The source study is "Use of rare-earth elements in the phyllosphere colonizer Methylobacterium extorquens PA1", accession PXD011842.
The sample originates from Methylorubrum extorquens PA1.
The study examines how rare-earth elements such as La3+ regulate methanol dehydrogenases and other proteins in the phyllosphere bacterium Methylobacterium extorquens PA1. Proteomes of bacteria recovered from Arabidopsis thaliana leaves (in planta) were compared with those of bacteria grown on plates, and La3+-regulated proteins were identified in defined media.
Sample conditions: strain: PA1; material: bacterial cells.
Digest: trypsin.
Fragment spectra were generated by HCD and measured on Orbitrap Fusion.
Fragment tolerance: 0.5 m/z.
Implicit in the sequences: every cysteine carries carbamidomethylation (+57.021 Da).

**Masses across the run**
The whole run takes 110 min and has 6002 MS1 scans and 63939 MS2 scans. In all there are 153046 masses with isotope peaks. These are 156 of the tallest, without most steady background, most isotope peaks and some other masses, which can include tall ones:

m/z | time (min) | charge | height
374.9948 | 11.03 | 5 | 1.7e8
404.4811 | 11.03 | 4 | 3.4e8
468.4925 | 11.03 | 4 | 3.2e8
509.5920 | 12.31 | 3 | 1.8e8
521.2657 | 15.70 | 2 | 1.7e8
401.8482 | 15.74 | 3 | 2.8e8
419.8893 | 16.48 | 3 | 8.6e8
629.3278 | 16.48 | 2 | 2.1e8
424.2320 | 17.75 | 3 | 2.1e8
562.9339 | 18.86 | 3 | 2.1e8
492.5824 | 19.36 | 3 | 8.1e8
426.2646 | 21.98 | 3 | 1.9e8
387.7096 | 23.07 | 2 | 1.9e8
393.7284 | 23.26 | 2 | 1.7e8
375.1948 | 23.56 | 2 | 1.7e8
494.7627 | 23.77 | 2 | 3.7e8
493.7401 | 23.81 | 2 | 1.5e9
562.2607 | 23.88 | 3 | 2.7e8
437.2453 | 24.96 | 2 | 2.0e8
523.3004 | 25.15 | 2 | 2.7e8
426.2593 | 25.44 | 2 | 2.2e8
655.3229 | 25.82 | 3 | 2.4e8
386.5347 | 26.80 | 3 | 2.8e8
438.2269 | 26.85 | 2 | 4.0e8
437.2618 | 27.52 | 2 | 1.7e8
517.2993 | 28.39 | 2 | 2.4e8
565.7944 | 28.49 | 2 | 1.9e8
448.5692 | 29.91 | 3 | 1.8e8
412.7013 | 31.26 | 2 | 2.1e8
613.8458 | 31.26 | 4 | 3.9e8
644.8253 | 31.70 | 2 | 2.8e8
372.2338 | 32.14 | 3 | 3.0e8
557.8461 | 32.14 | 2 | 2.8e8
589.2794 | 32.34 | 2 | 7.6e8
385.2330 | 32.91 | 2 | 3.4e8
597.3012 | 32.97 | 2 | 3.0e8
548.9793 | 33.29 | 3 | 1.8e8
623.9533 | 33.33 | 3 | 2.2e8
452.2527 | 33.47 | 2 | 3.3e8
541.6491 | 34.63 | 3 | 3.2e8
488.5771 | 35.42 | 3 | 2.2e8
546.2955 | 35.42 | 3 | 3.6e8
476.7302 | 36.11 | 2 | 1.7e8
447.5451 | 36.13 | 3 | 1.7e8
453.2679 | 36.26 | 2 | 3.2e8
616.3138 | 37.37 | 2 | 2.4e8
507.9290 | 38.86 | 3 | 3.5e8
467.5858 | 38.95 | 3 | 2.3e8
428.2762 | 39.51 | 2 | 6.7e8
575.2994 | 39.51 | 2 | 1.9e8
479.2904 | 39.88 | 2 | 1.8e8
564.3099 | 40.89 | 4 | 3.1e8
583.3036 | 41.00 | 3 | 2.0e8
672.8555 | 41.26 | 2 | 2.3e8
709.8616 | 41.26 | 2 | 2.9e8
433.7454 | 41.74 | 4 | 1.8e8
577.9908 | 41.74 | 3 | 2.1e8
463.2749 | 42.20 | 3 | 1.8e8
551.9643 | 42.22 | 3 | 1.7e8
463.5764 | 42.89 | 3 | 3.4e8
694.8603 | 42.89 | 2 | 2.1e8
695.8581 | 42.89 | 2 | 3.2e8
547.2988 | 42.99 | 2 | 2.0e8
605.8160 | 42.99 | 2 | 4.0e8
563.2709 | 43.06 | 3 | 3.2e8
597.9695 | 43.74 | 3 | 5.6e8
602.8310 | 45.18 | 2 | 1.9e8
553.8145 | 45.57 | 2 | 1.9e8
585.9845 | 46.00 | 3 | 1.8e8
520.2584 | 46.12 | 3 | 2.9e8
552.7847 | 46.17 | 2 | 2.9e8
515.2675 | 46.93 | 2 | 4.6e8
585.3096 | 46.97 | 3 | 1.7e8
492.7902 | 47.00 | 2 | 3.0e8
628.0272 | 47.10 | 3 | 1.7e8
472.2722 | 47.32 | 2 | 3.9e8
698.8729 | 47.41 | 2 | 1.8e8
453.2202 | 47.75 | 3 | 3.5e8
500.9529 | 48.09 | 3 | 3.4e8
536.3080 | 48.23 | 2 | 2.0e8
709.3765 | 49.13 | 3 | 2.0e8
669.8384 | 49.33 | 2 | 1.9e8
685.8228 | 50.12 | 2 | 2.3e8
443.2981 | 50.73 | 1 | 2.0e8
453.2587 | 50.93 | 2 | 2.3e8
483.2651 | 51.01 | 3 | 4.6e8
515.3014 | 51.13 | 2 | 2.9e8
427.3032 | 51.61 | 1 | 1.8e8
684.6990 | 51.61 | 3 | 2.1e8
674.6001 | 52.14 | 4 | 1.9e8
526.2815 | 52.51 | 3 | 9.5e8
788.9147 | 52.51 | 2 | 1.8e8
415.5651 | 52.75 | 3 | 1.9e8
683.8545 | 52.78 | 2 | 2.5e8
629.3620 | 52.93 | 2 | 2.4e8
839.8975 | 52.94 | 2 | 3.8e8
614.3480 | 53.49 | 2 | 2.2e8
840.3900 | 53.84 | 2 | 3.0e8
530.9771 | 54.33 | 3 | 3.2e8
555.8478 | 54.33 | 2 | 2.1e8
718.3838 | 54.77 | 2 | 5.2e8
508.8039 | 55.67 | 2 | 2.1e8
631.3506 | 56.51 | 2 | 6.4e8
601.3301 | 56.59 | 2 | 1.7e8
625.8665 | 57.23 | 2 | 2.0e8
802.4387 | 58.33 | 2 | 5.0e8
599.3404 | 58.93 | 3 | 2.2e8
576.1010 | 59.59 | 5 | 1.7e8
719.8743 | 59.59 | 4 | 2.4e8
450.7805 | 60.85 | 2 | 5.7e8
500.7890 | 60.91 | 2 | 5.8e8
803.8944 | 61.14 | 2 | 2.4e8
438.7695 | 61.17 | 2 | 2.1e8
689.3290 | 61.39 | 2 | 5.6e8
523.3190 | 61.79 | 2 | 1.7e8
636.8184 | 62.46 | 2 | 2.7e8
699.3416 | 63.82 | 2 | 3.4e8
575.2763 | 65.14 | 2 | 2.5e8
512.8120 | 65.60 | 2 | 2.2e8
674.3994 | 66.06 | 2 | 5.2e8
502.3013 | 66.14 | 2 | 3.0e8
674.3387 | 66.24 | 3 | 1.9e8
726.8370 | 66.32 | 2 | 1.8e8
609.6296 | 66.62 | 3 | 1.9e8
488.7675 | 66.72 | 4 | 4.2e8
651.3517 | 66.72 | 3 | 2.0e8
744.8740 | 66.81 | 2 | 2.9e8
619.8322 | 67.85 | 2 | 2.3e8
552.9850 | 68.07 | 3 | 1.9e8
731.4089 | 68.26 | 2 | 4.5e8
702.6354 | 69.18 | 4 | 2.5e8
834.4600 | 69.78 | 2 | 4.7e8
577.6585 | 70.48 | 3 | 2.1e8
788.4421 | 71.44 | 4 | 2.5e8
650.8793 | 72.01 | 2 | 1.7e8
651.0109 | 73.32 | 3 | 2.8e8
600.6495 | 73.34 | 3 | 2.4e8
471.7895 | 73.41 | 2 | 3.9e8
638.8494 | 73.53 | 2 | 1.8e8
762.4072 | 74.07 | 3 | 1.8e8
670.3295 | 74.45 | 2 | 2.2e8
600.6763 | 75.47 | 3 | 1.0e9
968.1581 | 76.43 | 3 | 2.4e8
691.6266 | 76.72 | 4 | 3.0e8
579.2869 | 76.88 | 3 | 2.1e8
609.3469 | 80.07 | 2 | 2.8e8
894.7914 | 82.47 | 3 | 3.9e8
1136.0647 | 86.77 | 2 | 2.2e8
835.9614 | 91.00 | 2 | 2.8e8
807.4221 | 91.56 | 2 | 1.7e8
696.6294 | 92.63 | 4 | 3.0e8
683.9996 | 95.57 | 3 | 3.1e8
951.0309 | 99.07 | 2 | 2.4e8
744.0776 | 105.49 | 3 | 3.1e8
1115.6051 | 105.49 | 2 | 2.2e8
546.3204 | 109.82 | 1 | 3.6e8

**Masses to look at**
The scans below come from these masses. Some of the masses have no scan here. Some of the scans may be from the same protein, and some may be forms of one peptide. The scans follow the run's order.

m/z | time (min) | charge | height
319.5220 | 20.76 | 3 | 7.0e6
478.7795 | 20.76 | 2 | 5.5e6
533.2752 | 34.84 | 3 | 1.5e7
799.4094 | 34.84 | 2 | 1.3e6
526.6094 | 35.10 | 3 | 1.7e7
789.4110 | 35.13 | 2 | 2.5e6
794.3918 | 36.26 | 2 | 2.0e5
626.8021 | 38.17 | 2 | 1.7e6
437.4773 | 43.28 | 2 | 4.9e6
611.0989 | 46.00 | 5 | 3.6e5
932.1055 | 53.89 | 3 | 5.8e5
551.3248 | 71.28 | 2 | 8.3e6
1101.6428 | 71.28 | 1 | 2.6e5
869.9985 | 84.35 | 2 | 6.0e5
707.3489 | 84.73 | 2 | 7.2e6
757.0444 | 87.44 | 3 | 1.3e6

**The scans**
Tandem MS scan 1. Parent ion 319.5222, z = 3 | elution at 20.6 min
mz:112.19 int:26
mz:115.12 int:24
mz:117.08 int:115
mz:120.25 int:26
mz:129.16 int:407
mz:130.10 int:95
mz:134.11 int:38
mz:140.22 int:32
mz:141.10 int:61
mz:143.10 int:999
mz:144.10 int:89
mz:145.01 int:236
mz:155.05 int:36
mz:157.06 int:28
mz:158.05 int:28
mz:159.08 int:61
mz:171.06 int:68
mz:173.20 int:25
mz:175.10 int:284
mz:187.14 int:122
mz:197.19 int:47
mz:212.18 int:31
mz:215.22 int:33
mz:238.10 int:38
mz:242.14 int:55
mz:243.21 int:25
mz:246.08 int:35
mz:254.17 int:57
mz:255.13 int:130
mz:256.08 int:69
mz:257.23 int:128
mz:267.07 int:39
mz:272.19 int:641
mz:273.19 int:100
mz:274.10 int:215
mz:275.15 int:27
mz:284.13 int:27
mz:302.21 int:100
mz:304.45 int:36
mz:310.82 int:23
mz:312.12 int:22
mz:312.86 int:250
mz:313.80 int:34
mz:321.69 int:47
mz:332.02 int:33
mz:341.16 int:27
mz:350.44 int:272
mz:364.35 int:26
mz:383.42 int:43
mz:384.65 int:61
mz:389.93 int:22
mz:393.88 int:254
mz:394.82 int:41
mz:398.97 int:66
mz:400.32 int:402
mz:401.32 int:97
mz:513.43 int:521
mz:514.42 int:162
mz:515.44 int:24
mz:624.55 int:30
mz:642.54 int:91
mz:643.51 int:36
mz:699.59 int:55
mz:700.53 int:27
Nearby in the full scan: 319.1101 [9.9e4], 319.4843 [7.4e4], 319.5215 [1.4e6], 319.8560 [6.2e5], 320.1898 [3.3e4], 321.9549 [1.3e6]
Matches:
1. GLSGELKPR (prob. 0.99)
Identified fragments: 143.10 is a_2; 272.19 is y_2; 513.43 is y_4; 400.32 is y_3; 175.10 is y_1; 350.44 is y_6^2; 393.88 is y_7^2; 514.42 is y_4+i; 255.13 is y_2-NH3; 257.23 is y_4^2; 401.32 is y_3+i; 642.54 is y_5; 171.06 is b_2; 254.17 is y_2-H2O; 321.69 is y_5^2; 643.51 is y_5+i

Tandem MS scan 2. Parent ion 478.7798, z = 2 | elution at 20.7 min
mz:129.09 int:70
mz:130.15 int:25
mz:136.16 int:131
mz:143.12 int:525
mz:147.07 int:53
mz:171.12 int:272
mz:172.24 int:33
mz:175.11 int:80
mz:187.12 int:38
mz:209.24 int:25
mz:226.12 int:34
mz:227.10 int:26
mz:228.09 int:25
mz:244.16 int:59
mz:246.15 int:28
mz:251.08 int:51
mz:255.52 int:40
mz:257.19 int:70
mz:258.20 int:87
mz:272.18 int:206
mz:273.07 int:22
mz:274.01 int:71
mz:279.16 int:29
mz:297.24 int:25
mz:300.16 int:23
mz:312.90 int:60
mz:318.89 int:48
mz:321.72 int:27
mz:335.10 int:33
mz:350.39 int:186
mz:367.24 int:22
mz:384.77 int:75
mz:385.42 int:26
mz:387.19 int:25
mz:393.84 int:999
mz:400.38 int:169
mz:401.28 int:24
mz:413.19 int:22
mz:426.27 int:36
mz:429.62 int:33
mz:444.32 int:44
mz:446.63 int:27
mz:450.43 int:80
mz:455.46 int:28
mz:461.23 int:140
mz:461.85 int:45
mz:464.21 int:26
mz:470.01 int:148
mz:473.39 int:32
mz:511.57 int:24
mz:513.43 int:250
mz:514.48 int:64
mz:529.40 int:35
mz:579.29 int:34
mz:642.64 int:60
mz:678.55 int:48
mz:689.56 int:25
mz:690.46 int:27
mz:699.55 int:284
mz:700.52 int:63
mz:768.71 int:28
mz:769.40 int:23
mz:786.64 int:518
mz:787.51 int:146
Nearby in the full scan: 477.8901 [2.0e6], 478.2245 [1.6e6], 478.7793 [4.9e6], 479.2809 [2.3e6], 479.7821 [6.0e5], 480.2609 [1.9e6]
Same neutral mass as scan 1, in a different charge state and at about the same time. The peaks in common include that scan's b_2, y_1, y_2, y_3, y_4, y_6^2 and y_7^2.
Matches:
1. GLSGELKPR (prob. 0.99)
Identified fragments: 393.84 is y_7^2; 143.12 is a_2; 786.64 is y_7; 699.55 is y_6; 171.12 is b_2; 513.43 is y_4; 272.18 is y_2; 350.39 is y_6^2; 400.38 is y_3; 470.01 is precursor-H2O^2; 787.51 is y_7+i; 258.20 is b_3; 450.43 is y_8^2; 175.11 is y_1; 514.48 is y_4+i; 700.52 is y_6+i; 444.32 is b_5; 426.27 is b_5-H2O; 297.24 is b_4-H2O; 401.28 is y_3+i

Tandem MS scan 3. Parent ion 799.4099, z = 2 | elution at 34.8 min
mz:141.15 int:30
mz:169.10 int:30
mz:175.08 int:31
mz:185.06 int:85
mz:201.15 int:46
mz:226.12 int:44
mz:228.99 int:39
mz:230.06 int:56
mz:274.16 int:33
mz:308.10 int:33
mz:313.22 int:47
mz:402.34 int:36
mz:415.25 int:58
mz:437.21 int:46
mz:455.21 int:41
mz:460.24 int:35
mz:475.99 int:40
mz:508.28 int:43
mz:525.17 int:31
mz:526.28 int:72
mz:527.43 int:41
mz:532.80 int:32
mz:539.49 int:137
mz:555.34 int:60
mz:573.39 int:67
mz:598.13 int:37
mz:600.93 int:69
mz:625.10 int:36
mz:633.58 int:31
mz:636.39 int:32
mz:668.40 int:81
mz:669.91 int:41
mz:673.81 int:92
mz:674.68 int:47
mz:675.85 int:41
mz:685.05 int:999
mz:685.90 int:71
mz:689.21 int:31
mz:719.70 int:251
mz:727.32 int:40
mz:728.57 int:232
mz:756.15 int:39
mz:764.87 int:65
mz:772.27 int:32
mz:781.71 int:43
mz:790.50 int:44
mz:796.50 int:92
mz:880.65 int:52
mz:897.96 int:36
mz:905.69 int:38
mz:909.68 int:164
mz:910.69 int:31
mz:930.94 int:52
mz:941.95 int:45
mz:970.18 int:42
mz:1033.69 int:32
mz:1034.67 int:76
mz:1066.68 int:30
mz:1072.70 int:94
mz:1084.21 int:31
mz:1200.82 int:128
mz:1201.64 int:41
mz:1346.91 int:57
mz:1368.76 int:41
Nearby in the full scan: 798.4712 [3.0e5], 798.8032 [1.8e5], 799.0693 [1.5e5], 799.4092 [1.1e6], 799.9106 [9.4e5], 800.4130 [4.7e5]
Matches:
1. AASPAGAYLQEHQVR (prob. 0.99)
Identified fragments: 685.05 is y_12^2; 719.70 is y_13-H2O^2; 728.57 is y_13^2; 909.68 is y_7; 539.49 is y_4; 1200.82 is y_10; 1072.70 is y_8; 796.50 is y_6; 668.40 is y_5; 526.28 is b_7; 600.93 is y_10^2; 230.06 is b_3; 437.21 is b_6-H2O; 790.50 is precursor-H2O^2; 508.28 is b_7-H2O; 1201.64 is y_10+i; 1368.76 is y_12; 402.34 is y_3; 274.16 is y_2; 910.69 is y_7+i; 175.08 is y_1

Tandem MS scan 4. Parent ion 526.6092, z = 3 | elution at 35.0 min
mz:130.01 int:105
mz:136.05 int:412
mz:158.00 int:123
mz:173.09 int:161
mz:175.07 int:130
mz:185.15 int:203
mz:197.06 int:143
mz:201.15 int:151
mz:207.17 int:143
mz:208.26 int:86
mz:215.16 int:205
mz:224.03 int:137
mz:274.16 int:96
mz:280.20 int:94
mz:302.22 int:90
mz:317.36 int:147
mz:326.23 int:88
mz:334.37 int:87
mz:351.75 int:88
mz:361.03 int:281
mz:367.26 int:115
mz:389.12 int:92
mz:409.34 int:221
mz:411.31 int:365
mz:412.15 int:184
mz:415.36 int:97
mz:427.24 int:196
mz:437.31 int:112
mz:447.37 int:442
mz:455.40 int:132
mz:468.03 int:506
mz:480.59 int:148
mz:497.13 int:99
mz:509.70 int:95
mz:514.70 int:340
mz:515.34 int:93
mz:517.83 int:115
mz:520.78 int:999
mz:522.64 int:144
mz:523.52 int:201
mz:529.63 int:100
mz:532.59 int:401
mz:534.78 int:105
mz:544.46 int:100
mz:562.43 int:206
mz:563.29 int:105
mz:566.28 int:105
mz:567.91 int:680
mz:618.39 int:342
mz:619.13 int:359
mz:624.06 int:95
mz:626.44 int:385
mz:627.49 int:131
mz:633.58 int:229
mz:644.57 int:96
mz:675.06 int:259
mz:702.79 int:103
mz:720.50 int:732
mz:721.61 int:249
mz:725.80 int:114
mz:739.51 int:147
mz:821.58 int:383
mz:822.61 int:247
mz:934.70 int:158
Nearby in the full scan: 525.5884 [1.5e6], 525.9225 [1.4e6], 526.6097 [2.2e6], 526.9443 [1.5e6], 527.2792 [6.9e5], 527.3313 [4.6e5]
Matches:
1. QTLTAEITSADGSKR (prob. 0.99)
Identified fragments: 520.78 is precursor-H2O^3; 720.50 is y_7; 567.91 is y_11^2; 468.03 is y_9^2; 447.37 is y_4; 532.59 is y_10^2; 626.44 is b_6-H2O; 821.58 is y_8; 411.31 is y_8^2; 618.39 is y_12^2; 361.03 is y_7^2; 675.06 is y_13^2; 721.61 is y_7+i; 822.61 is y_8+i; 633.58 is y_6; 562.43 is y_5; 934.70 is y_9; 317.36 is y_6^2; 739.51 is b_7-H2O; 627.49 is b_6-H2O+i; 725.80 is y_14^2; 702.79 is b_14^2; 644.57 is b_6; 515.34 is b_5

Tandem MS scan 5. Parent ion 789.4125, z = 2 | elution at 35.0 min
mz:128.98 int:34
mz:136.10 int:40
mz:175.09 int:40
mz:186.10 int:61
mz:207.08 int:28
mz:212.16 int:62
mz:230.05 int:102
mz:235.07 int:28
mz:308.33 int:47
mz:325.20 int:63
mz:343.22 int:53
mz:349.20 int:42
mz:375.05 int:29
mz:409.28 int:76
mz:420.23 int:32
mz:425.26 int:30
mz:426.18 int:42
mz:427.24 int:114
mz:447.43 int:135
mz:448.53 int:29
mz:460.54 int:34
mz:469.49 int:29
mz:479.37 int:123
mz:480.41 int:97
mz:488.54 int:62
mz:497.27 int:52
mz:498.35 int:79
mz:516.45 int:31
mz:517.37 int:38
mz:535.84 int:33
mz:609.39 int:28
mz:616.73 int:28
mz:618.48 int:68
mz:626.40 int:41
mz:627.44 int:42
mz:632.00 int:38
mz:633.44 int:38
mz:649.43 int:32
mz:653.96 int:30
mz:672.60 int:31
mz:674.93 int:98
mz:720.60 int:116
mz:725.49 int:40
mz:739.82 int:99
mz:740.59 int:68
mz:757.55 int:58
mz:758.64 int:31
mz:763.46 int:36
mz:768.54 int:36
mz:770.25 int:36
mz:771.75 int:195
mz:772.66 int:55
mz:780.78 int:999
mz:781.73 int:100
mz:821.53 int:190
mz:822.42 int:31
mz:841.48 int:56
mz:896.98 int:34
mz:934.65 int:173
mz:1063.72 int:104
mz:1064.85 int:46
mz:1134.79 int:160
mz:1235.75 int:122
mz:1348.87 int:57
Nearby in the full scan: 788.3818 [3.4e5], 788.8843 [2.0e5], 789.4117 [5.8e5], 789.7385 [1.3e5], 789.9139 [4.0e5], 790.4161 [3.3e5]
Same neutral mass as scan 4, at another charge and at about the same time. The peaks in common include that scan's y_4, y_6, y_7, y_8, y_9, y_12^2, y_13^2 and y_14^2.
Matches:
1. QTLTAEITSADGSKR (prob. 0.99)
Identified fragments: 780.78 is precursor-H2O^2; 821.53 is y_8; 934.65 is y_9; 1134.79 is y_11; 447.43 is y_4; 1235.75 is y_12; 720.60 is y_7; 427.24 is b_4-NH3; 1063.72 is y_10; 674.93 is y_13^2; 498.35 is b_5-NH3; 618.48 is y_12^2; 212.16 is b_2-H2O; 757.55 is b_7; 1348.87 is y_13; 841.48 is b_8-NH3; 343.22 is b_3; 1064.85 is y_10+i; 627.44 is b_6-NH3; 626.40 is b_6-H2O; 725.49 is y_14^2; 633.44 is y_6; 822.42 is y_8+i; 758.64 is b_7+i; 448.53 is y_4+i

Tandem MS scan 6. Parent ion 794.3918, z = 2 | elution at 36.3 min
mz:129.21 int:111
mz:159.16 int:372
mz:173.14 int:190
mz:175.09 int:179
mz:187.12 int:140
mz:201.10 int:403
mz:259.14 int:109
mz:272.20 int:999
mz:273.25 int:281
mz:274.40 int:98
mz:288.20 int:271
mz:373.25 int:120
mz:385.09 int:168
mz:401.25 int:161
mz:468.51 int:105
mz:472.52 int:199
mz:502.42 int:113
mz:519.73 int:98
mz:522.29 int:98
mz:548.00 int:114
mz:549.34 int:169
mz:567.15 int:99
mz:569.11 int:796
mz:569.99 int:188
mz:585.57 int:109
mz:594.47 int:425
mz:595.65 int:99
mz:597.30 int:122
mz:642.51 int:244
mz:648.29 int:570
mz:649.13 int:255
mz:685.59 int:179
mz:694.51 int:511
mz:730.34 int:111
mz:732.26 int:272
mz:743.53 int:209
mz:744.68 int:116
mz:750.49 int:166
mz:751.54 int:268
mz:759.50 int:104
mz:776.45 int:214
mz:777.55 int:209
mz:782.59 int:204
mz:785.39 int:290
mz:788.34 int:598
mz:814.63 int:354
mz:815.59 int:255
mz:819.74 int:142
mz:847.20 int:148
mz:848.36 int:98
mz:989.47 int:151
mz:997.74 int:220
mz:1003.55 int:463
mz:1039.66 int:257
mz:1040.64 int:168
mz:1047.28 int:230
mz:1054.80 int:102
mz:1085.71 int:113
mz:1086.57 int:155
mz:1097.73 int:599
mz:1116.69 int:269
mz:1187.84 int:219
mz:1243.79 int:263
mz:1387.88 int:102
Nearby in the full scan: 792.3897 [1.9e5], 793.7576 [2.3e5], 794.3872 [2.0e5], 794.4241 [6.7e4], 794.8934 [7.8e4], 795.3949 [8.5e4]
Matches:
1. TVAEAIGMHESTVSR (prob. 0.99)
Identified fragments: 272.20 is b_3; 694.51 is y_13^2; 1003.55 is y_9; 594.47 is y_11^2; 201.10 is b_2; 785.39 is precursor-H2O^2; 1116.69 is y_10; 1039.66 is b_10; 642.51 is b_7; 1187.84 is y_11; 472.52 is b_5; 549.34 is y_5; 1040.64 is b_10+i; 401.25 is b_4; 373.25 is a_4; 502.42 is y_9^2; 585.57 is b_6 or y_11-H2O^2; 1387.88 is y_13

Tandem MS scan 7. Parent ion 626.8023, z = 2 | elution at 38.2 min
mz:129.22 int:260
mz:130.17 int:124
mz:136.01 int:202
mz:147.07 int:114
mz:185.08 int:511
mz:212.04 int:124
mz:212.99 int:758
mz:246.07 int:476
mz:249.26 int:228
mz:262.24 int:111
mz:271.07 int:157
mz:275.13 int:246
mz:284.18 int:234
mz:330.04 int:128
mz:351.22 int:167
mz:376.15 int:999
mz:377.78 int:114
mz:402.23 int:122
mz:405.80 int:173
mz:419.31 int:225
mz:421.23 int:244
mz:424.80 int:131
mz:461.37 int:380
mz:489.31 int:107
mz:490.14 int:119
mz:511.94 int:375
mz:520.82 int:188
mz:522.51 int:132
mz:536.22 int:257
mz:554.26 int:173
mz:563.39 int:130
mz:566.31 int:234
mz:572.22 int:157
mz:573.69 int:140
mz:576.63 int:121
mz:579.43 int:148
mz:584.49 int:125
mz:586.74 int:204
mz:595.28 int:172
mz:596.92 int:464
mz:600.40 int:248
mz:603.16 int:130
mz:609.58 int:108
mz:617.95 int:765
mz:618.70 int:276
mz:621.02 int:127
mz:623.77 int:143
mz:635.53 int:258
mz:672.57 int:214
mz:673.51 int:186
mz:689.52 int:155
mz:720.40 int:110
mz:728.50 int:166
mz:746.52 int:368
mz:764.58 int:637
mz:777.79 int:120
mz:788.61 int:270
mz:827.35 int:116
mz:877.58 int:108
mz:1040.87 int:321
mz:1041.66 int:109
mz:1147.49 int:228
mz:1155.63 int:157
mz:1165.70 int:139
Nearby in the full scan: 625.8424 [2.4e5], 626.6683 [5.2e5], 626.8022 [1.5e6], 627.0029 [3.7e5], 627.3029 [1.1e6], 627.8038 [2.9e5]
Matches: no peptide assigned

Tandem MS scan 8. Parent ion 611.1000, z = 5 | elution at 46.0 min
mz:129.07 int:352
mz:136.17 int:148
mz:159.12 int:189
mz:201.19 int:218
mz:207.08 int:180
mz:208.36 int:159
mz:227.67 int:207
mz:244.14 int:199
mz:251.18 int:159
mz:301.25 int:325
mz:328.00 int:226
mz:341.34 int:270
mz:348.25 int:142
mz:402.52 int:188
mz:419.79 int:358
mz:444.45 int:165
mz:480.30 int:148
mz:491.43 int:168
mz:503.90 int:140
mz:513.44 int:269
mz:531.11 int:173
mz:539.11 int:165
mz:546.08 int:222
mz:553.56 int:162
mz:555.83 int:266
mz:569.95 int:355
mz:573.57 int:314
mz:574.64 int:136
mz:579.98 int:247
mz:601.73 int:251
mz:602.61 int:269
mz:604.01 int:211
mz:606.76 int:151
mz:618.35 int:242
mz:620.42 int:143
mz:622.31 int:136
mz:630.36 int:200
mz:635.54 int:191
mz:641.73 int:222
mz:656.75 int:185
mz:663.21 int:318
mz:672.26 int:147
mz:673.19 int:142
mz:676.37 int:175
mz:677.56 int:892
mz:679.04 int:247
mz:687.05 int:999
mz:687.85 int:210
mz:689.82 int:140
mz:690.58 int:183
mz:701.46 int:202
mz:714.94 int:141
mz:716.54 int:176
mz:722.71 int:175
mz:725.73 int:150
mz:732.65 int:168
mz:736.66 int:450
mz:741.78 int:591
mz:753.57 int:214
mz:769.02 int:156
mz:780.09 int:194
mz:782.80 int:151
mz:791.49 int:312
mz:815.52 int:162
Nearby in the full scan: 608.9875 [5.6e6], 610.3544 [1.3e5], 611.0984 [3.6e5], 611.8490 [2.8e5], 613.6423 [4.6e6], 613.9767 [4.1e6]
Matches:
1. IKNQM(ox)VRDEAGNVVEGGWTLHQPDGER (prob. 0.85)
Identified fragments: 687.05 is b_12^2; 741.78 is y_13^2; 736.66 is b_13^2; 419.79 is y_7^2; 701.46 is y_6; 159.12 is imm(W)

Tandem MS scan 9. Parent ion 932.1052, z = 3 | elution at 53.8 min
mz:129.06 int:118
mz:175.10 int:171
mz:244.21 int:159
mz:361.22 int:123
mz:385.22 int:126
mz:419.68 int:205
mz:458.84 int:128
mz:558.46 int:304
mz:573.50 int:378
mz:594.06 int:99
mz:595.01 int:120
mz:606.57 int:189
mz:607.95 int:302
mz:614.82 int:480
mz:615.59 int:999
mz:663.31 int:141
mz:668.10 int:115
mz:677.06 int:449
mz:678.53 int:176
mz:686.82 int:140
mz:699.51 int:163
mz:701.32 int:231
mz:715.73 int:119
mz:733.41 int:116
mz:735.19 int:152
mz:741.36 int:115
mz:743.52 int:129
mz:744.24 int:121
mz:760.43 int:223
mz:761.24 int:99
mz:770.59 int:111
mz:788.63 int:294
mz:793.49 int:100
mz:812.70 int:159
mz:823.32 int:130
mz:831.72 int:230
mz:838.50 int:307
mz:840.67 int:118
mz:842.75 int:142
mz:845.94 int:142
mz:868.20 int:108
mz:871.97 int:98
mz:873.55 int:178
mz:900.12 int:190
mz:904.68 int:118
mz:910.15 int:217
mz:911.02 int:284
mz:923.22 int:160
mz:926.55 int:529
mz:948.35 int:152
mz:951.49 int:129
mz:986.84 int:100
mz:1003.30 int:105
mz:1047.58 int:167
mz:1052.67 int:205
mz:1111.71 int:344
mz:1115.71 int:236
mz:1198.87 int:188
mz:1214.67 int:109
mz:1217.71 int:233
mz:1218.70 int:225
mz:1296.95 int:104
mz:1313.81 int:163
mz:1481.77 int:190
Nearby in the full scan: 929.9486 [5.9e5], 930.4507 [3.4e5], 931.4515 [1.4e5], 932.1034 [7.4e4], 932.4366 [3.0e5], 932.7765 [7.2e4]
Compared with scan 8, the neutral mass is about 257.17 Da lighter. The peaks in common include that scan's y_6. Moved by the same mass, divided by the ion's charge: scan 8's b_12^2 to 558.46 (b_10^2 here), b_13^2 to 607.95 (b_11^2 here).
Matches:
1. NQMVRDEAGNVVEGGWTLHQPDGER (prob. 0.99)
Identified fragments: 677.06 is y_12^2; 573.50 is y_5; 1111.71 is b_20^2; 838.50 is y_7; 558.46 is b_10^2; 607.95 is b_11^2; 1115.71 is b_10; 1217.71 is b_22^2; 701.32 is y_6; 1052.67 is y_9; 1481.77 is y_13; 873.55 is b_7; 175.10 is y_1; 1047.58 is b_19^2; 1313.81 is b_12; 951.49 is y_8; 361.22 is y_3; 840.67 is y_15^2; 668.10 is y_12-H2O^2; 1214.67 is b_11; 871.97 is b_16^2

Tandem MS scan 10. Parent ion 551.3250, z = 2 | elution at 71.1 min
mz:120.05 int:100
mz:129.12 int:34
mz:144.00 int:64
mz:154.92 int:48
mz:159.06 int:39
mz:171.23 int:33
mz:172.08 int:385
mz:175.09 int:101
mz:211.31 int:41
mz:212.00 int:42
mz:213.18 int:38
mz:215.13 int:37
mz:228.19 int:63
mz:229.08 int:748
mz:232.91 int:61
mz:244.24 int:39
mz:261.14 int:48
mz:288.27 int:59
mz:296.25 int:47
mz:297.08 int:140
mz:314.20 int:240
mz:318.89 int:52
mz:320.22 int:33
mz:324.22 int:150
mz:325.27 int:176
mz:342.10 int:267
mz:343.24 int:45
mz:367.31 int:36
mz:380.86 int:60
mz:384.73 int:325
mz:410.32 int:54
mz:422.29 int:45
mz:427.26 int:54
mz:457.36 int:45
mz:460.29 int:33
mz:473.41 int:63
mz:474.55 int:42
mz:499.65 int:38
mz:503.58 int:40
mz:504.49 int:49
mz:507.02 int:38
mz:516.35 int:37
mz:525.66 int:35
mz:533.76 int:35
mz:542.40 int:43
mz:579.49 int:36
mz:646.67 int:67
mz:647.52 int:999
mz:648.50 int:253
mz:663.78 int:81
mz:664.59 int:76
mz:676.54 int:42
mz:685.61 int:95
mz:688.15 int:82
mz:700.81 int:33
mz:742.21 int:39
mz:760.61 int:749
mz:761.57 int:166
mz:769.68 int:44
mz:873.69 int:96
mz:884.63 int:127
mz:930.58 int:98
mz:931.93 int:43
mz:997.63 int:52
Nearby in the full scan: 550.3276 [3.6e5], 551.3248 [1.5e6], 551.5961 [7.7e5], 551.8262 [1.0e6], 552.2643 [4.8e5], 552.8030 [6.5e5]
Matches:
1. NGGILPYVLR (prob. 0.99)
Identified fragments: 647.52 is y_5; 760.61 is y_6; 229.08 is b_3; 172.08 is b_2; 342.10 is b_4; 648.50 is y_5+i; 314.20 is a_4; 325.27 is b_4-NH3; 761.57 is y_6+i; 324.22 is b_4-H2O or y_5^2; 175.09 is y_1; 930.58 is y_8; 873.69 is y_7; 144.00 is a_2; 288.27 is y_2; 427.26 is a_5; 154.92 is b_2-NH3; 212.00 is b_3-NH3

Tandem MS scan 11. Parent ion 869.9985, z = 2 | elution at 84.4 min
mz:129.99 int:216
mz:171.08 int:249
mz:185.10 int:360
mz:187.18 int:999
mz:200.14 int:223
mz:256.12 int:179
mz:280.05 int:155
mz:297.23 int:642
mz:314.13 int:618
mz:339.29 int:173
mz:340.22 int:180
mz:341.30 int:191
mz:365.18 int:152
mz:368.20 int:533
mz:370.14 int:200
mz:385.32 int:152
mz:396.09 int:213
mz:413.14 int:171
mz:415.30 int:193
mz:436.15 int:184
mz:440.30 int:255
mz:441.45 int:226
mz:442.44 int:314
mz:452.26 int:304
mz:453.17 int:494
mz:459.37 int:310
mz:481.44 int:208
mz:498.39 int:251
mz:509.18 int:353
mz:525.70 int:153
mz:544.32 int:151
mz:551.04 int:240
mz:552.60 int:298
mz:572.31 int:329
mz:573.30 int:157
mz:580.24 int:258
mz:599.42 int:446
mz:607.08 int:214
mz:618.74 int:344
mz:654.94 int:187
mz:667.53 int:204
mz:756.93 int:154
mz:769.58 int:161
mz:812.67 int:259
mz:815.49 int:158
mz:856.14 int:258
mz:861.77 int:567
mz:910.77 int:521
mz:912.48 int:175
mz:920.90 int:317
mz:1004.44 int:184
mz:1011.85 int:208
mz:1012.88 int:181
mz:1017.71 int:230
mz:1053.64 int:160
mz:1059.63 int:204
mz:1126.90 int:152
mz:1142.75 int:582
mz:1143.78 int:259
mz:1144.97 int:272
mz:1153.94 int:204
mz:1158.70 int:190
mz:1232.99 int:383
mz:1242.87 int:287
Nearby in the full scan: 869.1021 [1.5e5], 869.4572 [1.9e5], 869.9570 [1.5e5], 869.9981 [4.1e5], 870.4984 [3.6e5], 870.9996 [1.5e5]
Matches:
1. QGQALVMTPQLLQAIK (prob. 0.99)
Identified fragments: 297.23 is b_3-NH3; 314.13 is b_3; 1142.75 is y_10; 368.20 is b_4-NH3; 910.77 is y_8; 572.31 is y_5; 459.37 is y_4; 1143.78 is y_10+i; 580.24 is b_6-NH3; 498.39 is b_5; 1011.85 is y_9; 481.44 is b_5-NH3; 667.53 is y_6-H2O; 573.30 is y_5+i; 385.32 is b_4

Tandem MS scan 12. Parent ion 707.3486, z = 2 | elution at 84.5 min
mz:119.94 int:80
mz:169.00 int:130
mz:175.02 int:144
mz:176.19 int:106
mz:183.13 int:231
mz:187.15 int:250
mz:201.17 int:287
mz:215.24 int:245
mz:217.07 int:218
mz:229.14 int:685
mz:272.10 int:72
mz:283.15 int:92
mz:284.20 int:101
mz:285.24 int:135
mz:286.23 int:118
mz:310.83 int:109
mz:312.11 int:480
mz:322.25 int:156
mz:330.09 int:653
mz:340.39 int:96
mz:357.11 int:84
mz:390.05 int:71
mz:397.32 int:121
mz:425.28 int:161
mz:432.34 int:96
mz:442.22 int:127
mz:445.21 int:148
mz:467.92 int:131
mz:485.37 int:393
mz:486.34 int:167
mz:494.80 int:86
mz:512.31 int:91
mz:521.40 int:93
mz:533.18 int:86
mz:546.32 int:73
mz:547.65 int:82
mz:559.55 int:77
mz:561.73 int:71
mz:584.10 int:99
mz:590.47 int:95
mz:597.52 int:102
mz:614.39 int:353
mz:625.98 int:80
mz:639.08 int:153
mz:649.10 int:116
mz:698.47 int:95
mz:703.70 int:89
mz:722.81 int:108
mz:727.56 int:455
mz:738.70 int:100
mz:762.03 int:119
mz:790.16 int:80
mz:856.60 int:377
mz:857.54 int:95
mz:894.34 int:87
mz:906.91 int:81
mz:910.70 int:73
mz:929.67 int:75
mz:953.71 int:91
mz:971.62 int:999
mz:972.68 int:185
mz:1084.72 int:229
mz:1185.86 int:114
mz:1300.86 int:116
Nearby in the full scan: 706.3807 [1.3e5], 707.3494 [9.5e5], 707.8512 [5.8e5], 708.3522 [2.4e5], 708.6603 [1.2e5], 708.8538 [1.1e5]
Matches:
1. IDTLDELEYFR (prob. 0.99)
Identified fragments: 971.62 is y_7; 229.14 is b_2; 330.09 is b_3; 312.11 is b_3-H2O; 727.56 is y_5; 485.37 is y_3; 856.60 is y_6; 614.39 is y_4; 201.17 is a_2; 1084.72 is y_8; 972.68 is y_7+i; 486.34 is y_3+i; 425.28 is b_4-H2O; 322.25 is y_2; 175.02 is y_1; 1300.86 is y_10; 1185.86 is y_9; 698.47 is precursor-H2O^2; 857.54 is y_6+i; 119.94 is imm(F); 929.67 is b_8

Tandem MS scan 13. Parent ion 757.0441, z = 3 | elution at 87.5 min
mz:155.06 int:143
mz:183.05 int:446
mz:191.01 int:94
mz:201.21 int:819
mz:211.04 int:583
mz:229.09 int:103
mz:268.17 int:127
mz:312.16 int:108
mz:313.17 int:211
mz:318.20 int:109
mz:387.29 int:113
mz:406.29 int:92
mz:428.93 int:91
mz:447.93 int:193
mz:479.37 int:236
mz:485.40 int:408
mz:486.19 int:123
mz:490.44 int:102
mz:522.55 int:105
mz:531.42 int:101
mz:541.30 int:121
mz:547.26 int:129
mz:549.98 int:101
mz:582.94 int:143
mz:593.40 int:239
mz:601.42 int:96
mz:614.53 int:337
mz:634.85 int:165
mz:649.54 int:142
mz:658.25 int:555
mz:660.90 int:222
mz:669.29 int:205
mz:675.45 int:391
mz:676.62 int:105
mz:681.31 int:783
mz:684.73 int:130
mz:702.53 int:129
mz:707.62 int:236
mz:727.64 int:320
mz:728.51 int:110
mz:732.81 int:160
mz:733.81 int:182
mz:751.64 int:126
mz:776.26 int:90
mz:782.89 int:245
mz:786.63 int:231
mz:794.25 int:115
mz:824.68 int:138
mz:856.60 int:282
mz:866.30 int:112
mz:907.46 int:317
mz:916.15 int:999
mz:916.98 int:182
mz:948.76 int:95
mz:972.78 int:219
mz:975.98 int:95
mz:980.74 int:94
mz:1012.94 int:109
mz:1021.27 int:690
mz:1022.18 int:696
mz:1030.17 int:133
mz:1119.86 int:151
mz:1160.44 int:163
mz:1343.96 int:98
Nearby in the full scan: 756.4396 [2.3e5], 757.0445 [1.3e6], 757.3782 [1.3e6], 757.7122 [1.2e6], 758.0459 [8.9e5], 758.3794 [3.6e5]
Relative to scan 12, this peptide measures about 855.43 Da heavier. The peaks in common include scan 12's y_3, y_4 and y_5.
Matches:
1. EVPLTCRIDTLDELEYFR (prob. 0.99)
Identified fragments: 916.15 is y_14^2; 201.21 is a_2; 681.31 is y_16^3; 1021.27 is y_16^2; 485.40 is y_3; 614.53 is y_4; 727.64 is y_5; 856.60 is y_6 or b_7; 593.40 is y_9^2 or b_10^2; 707.62 is y_11^2 or b_12^2; 972.78 is y_15^2; 728.51 is y_5+i; 428.93 is b_7^2 or y_6^2

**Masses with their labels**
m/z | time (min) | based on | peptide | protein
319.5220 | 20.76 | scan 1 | GLSGELKPR | Aconitate hydratase (B7KPW5)
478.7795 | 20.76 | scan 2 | GLSGELKPR | Aconitate hydratase (B7KPW5)
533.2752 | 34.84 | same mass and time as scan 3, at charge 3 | AASPAGAYLQEHQVR | Aconitate hydratase (B7KPW5)
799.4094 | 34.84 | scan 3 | AASPAGAYLQEHQVR | Aconitate hydratase (B7KPW5)
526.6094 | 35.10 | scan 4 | QTLTAEITSADGSKR | Aconitate hydratase (B7KPW5)
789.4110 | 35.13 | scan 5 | QTLTAEITSADGSKR | Aconitate hydratase (B7KPW5)
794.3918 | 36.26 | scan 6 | TVAEAIGMHESTVSR | rpoN
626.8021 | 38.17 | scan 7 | not assigned | -
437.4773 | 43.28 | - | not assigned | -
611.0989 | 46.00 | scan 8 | IKNQM(ox)VRDEAGNVVEGGWTLHQPDGER | Aconitate hydratase (B7KPW5)
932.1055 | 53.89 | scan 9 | NQMVRDEAGNVVEGGWTLHQPDGER | Aconitate hydratase (B7KPW5)
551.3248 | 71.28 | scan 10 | NGGILPYVLR | Aconitate hydratase (B7KPW5)
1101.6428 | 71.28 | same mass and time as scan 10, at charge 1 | NGGILPYVLR | Aconitate hydratase (B7KPW5)
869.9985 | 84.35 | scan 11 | QGQALVMTPQLLQAIK | rpoN
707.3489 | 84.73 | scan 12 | IDTLDELEYFR | Aconitate hydratase (B7KPW5)
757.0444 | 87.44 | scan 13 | EVPLTCRIDTLDELEYFR | Aconitate hydratase (B7KPW5)

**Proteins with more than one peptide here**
- Scans 1, 2, 3, 4, 5, 8, 9, 10, 12 and 13: 8 peptides of Aconitate hydratase (Mchl_2862, B7KPW5, Methylorubrum extorquens). These scans cover residues 687-701, 728-754 and 844-895 of its 899 residues.
- Scans 6 and 11: 2 peptides of RNA polymerase sigma-54 factor (rpoN, A0A2N9ARK4, Methylorubrum extorquens). These scans cover residues 15-30 and 401-415 of its 515 residues.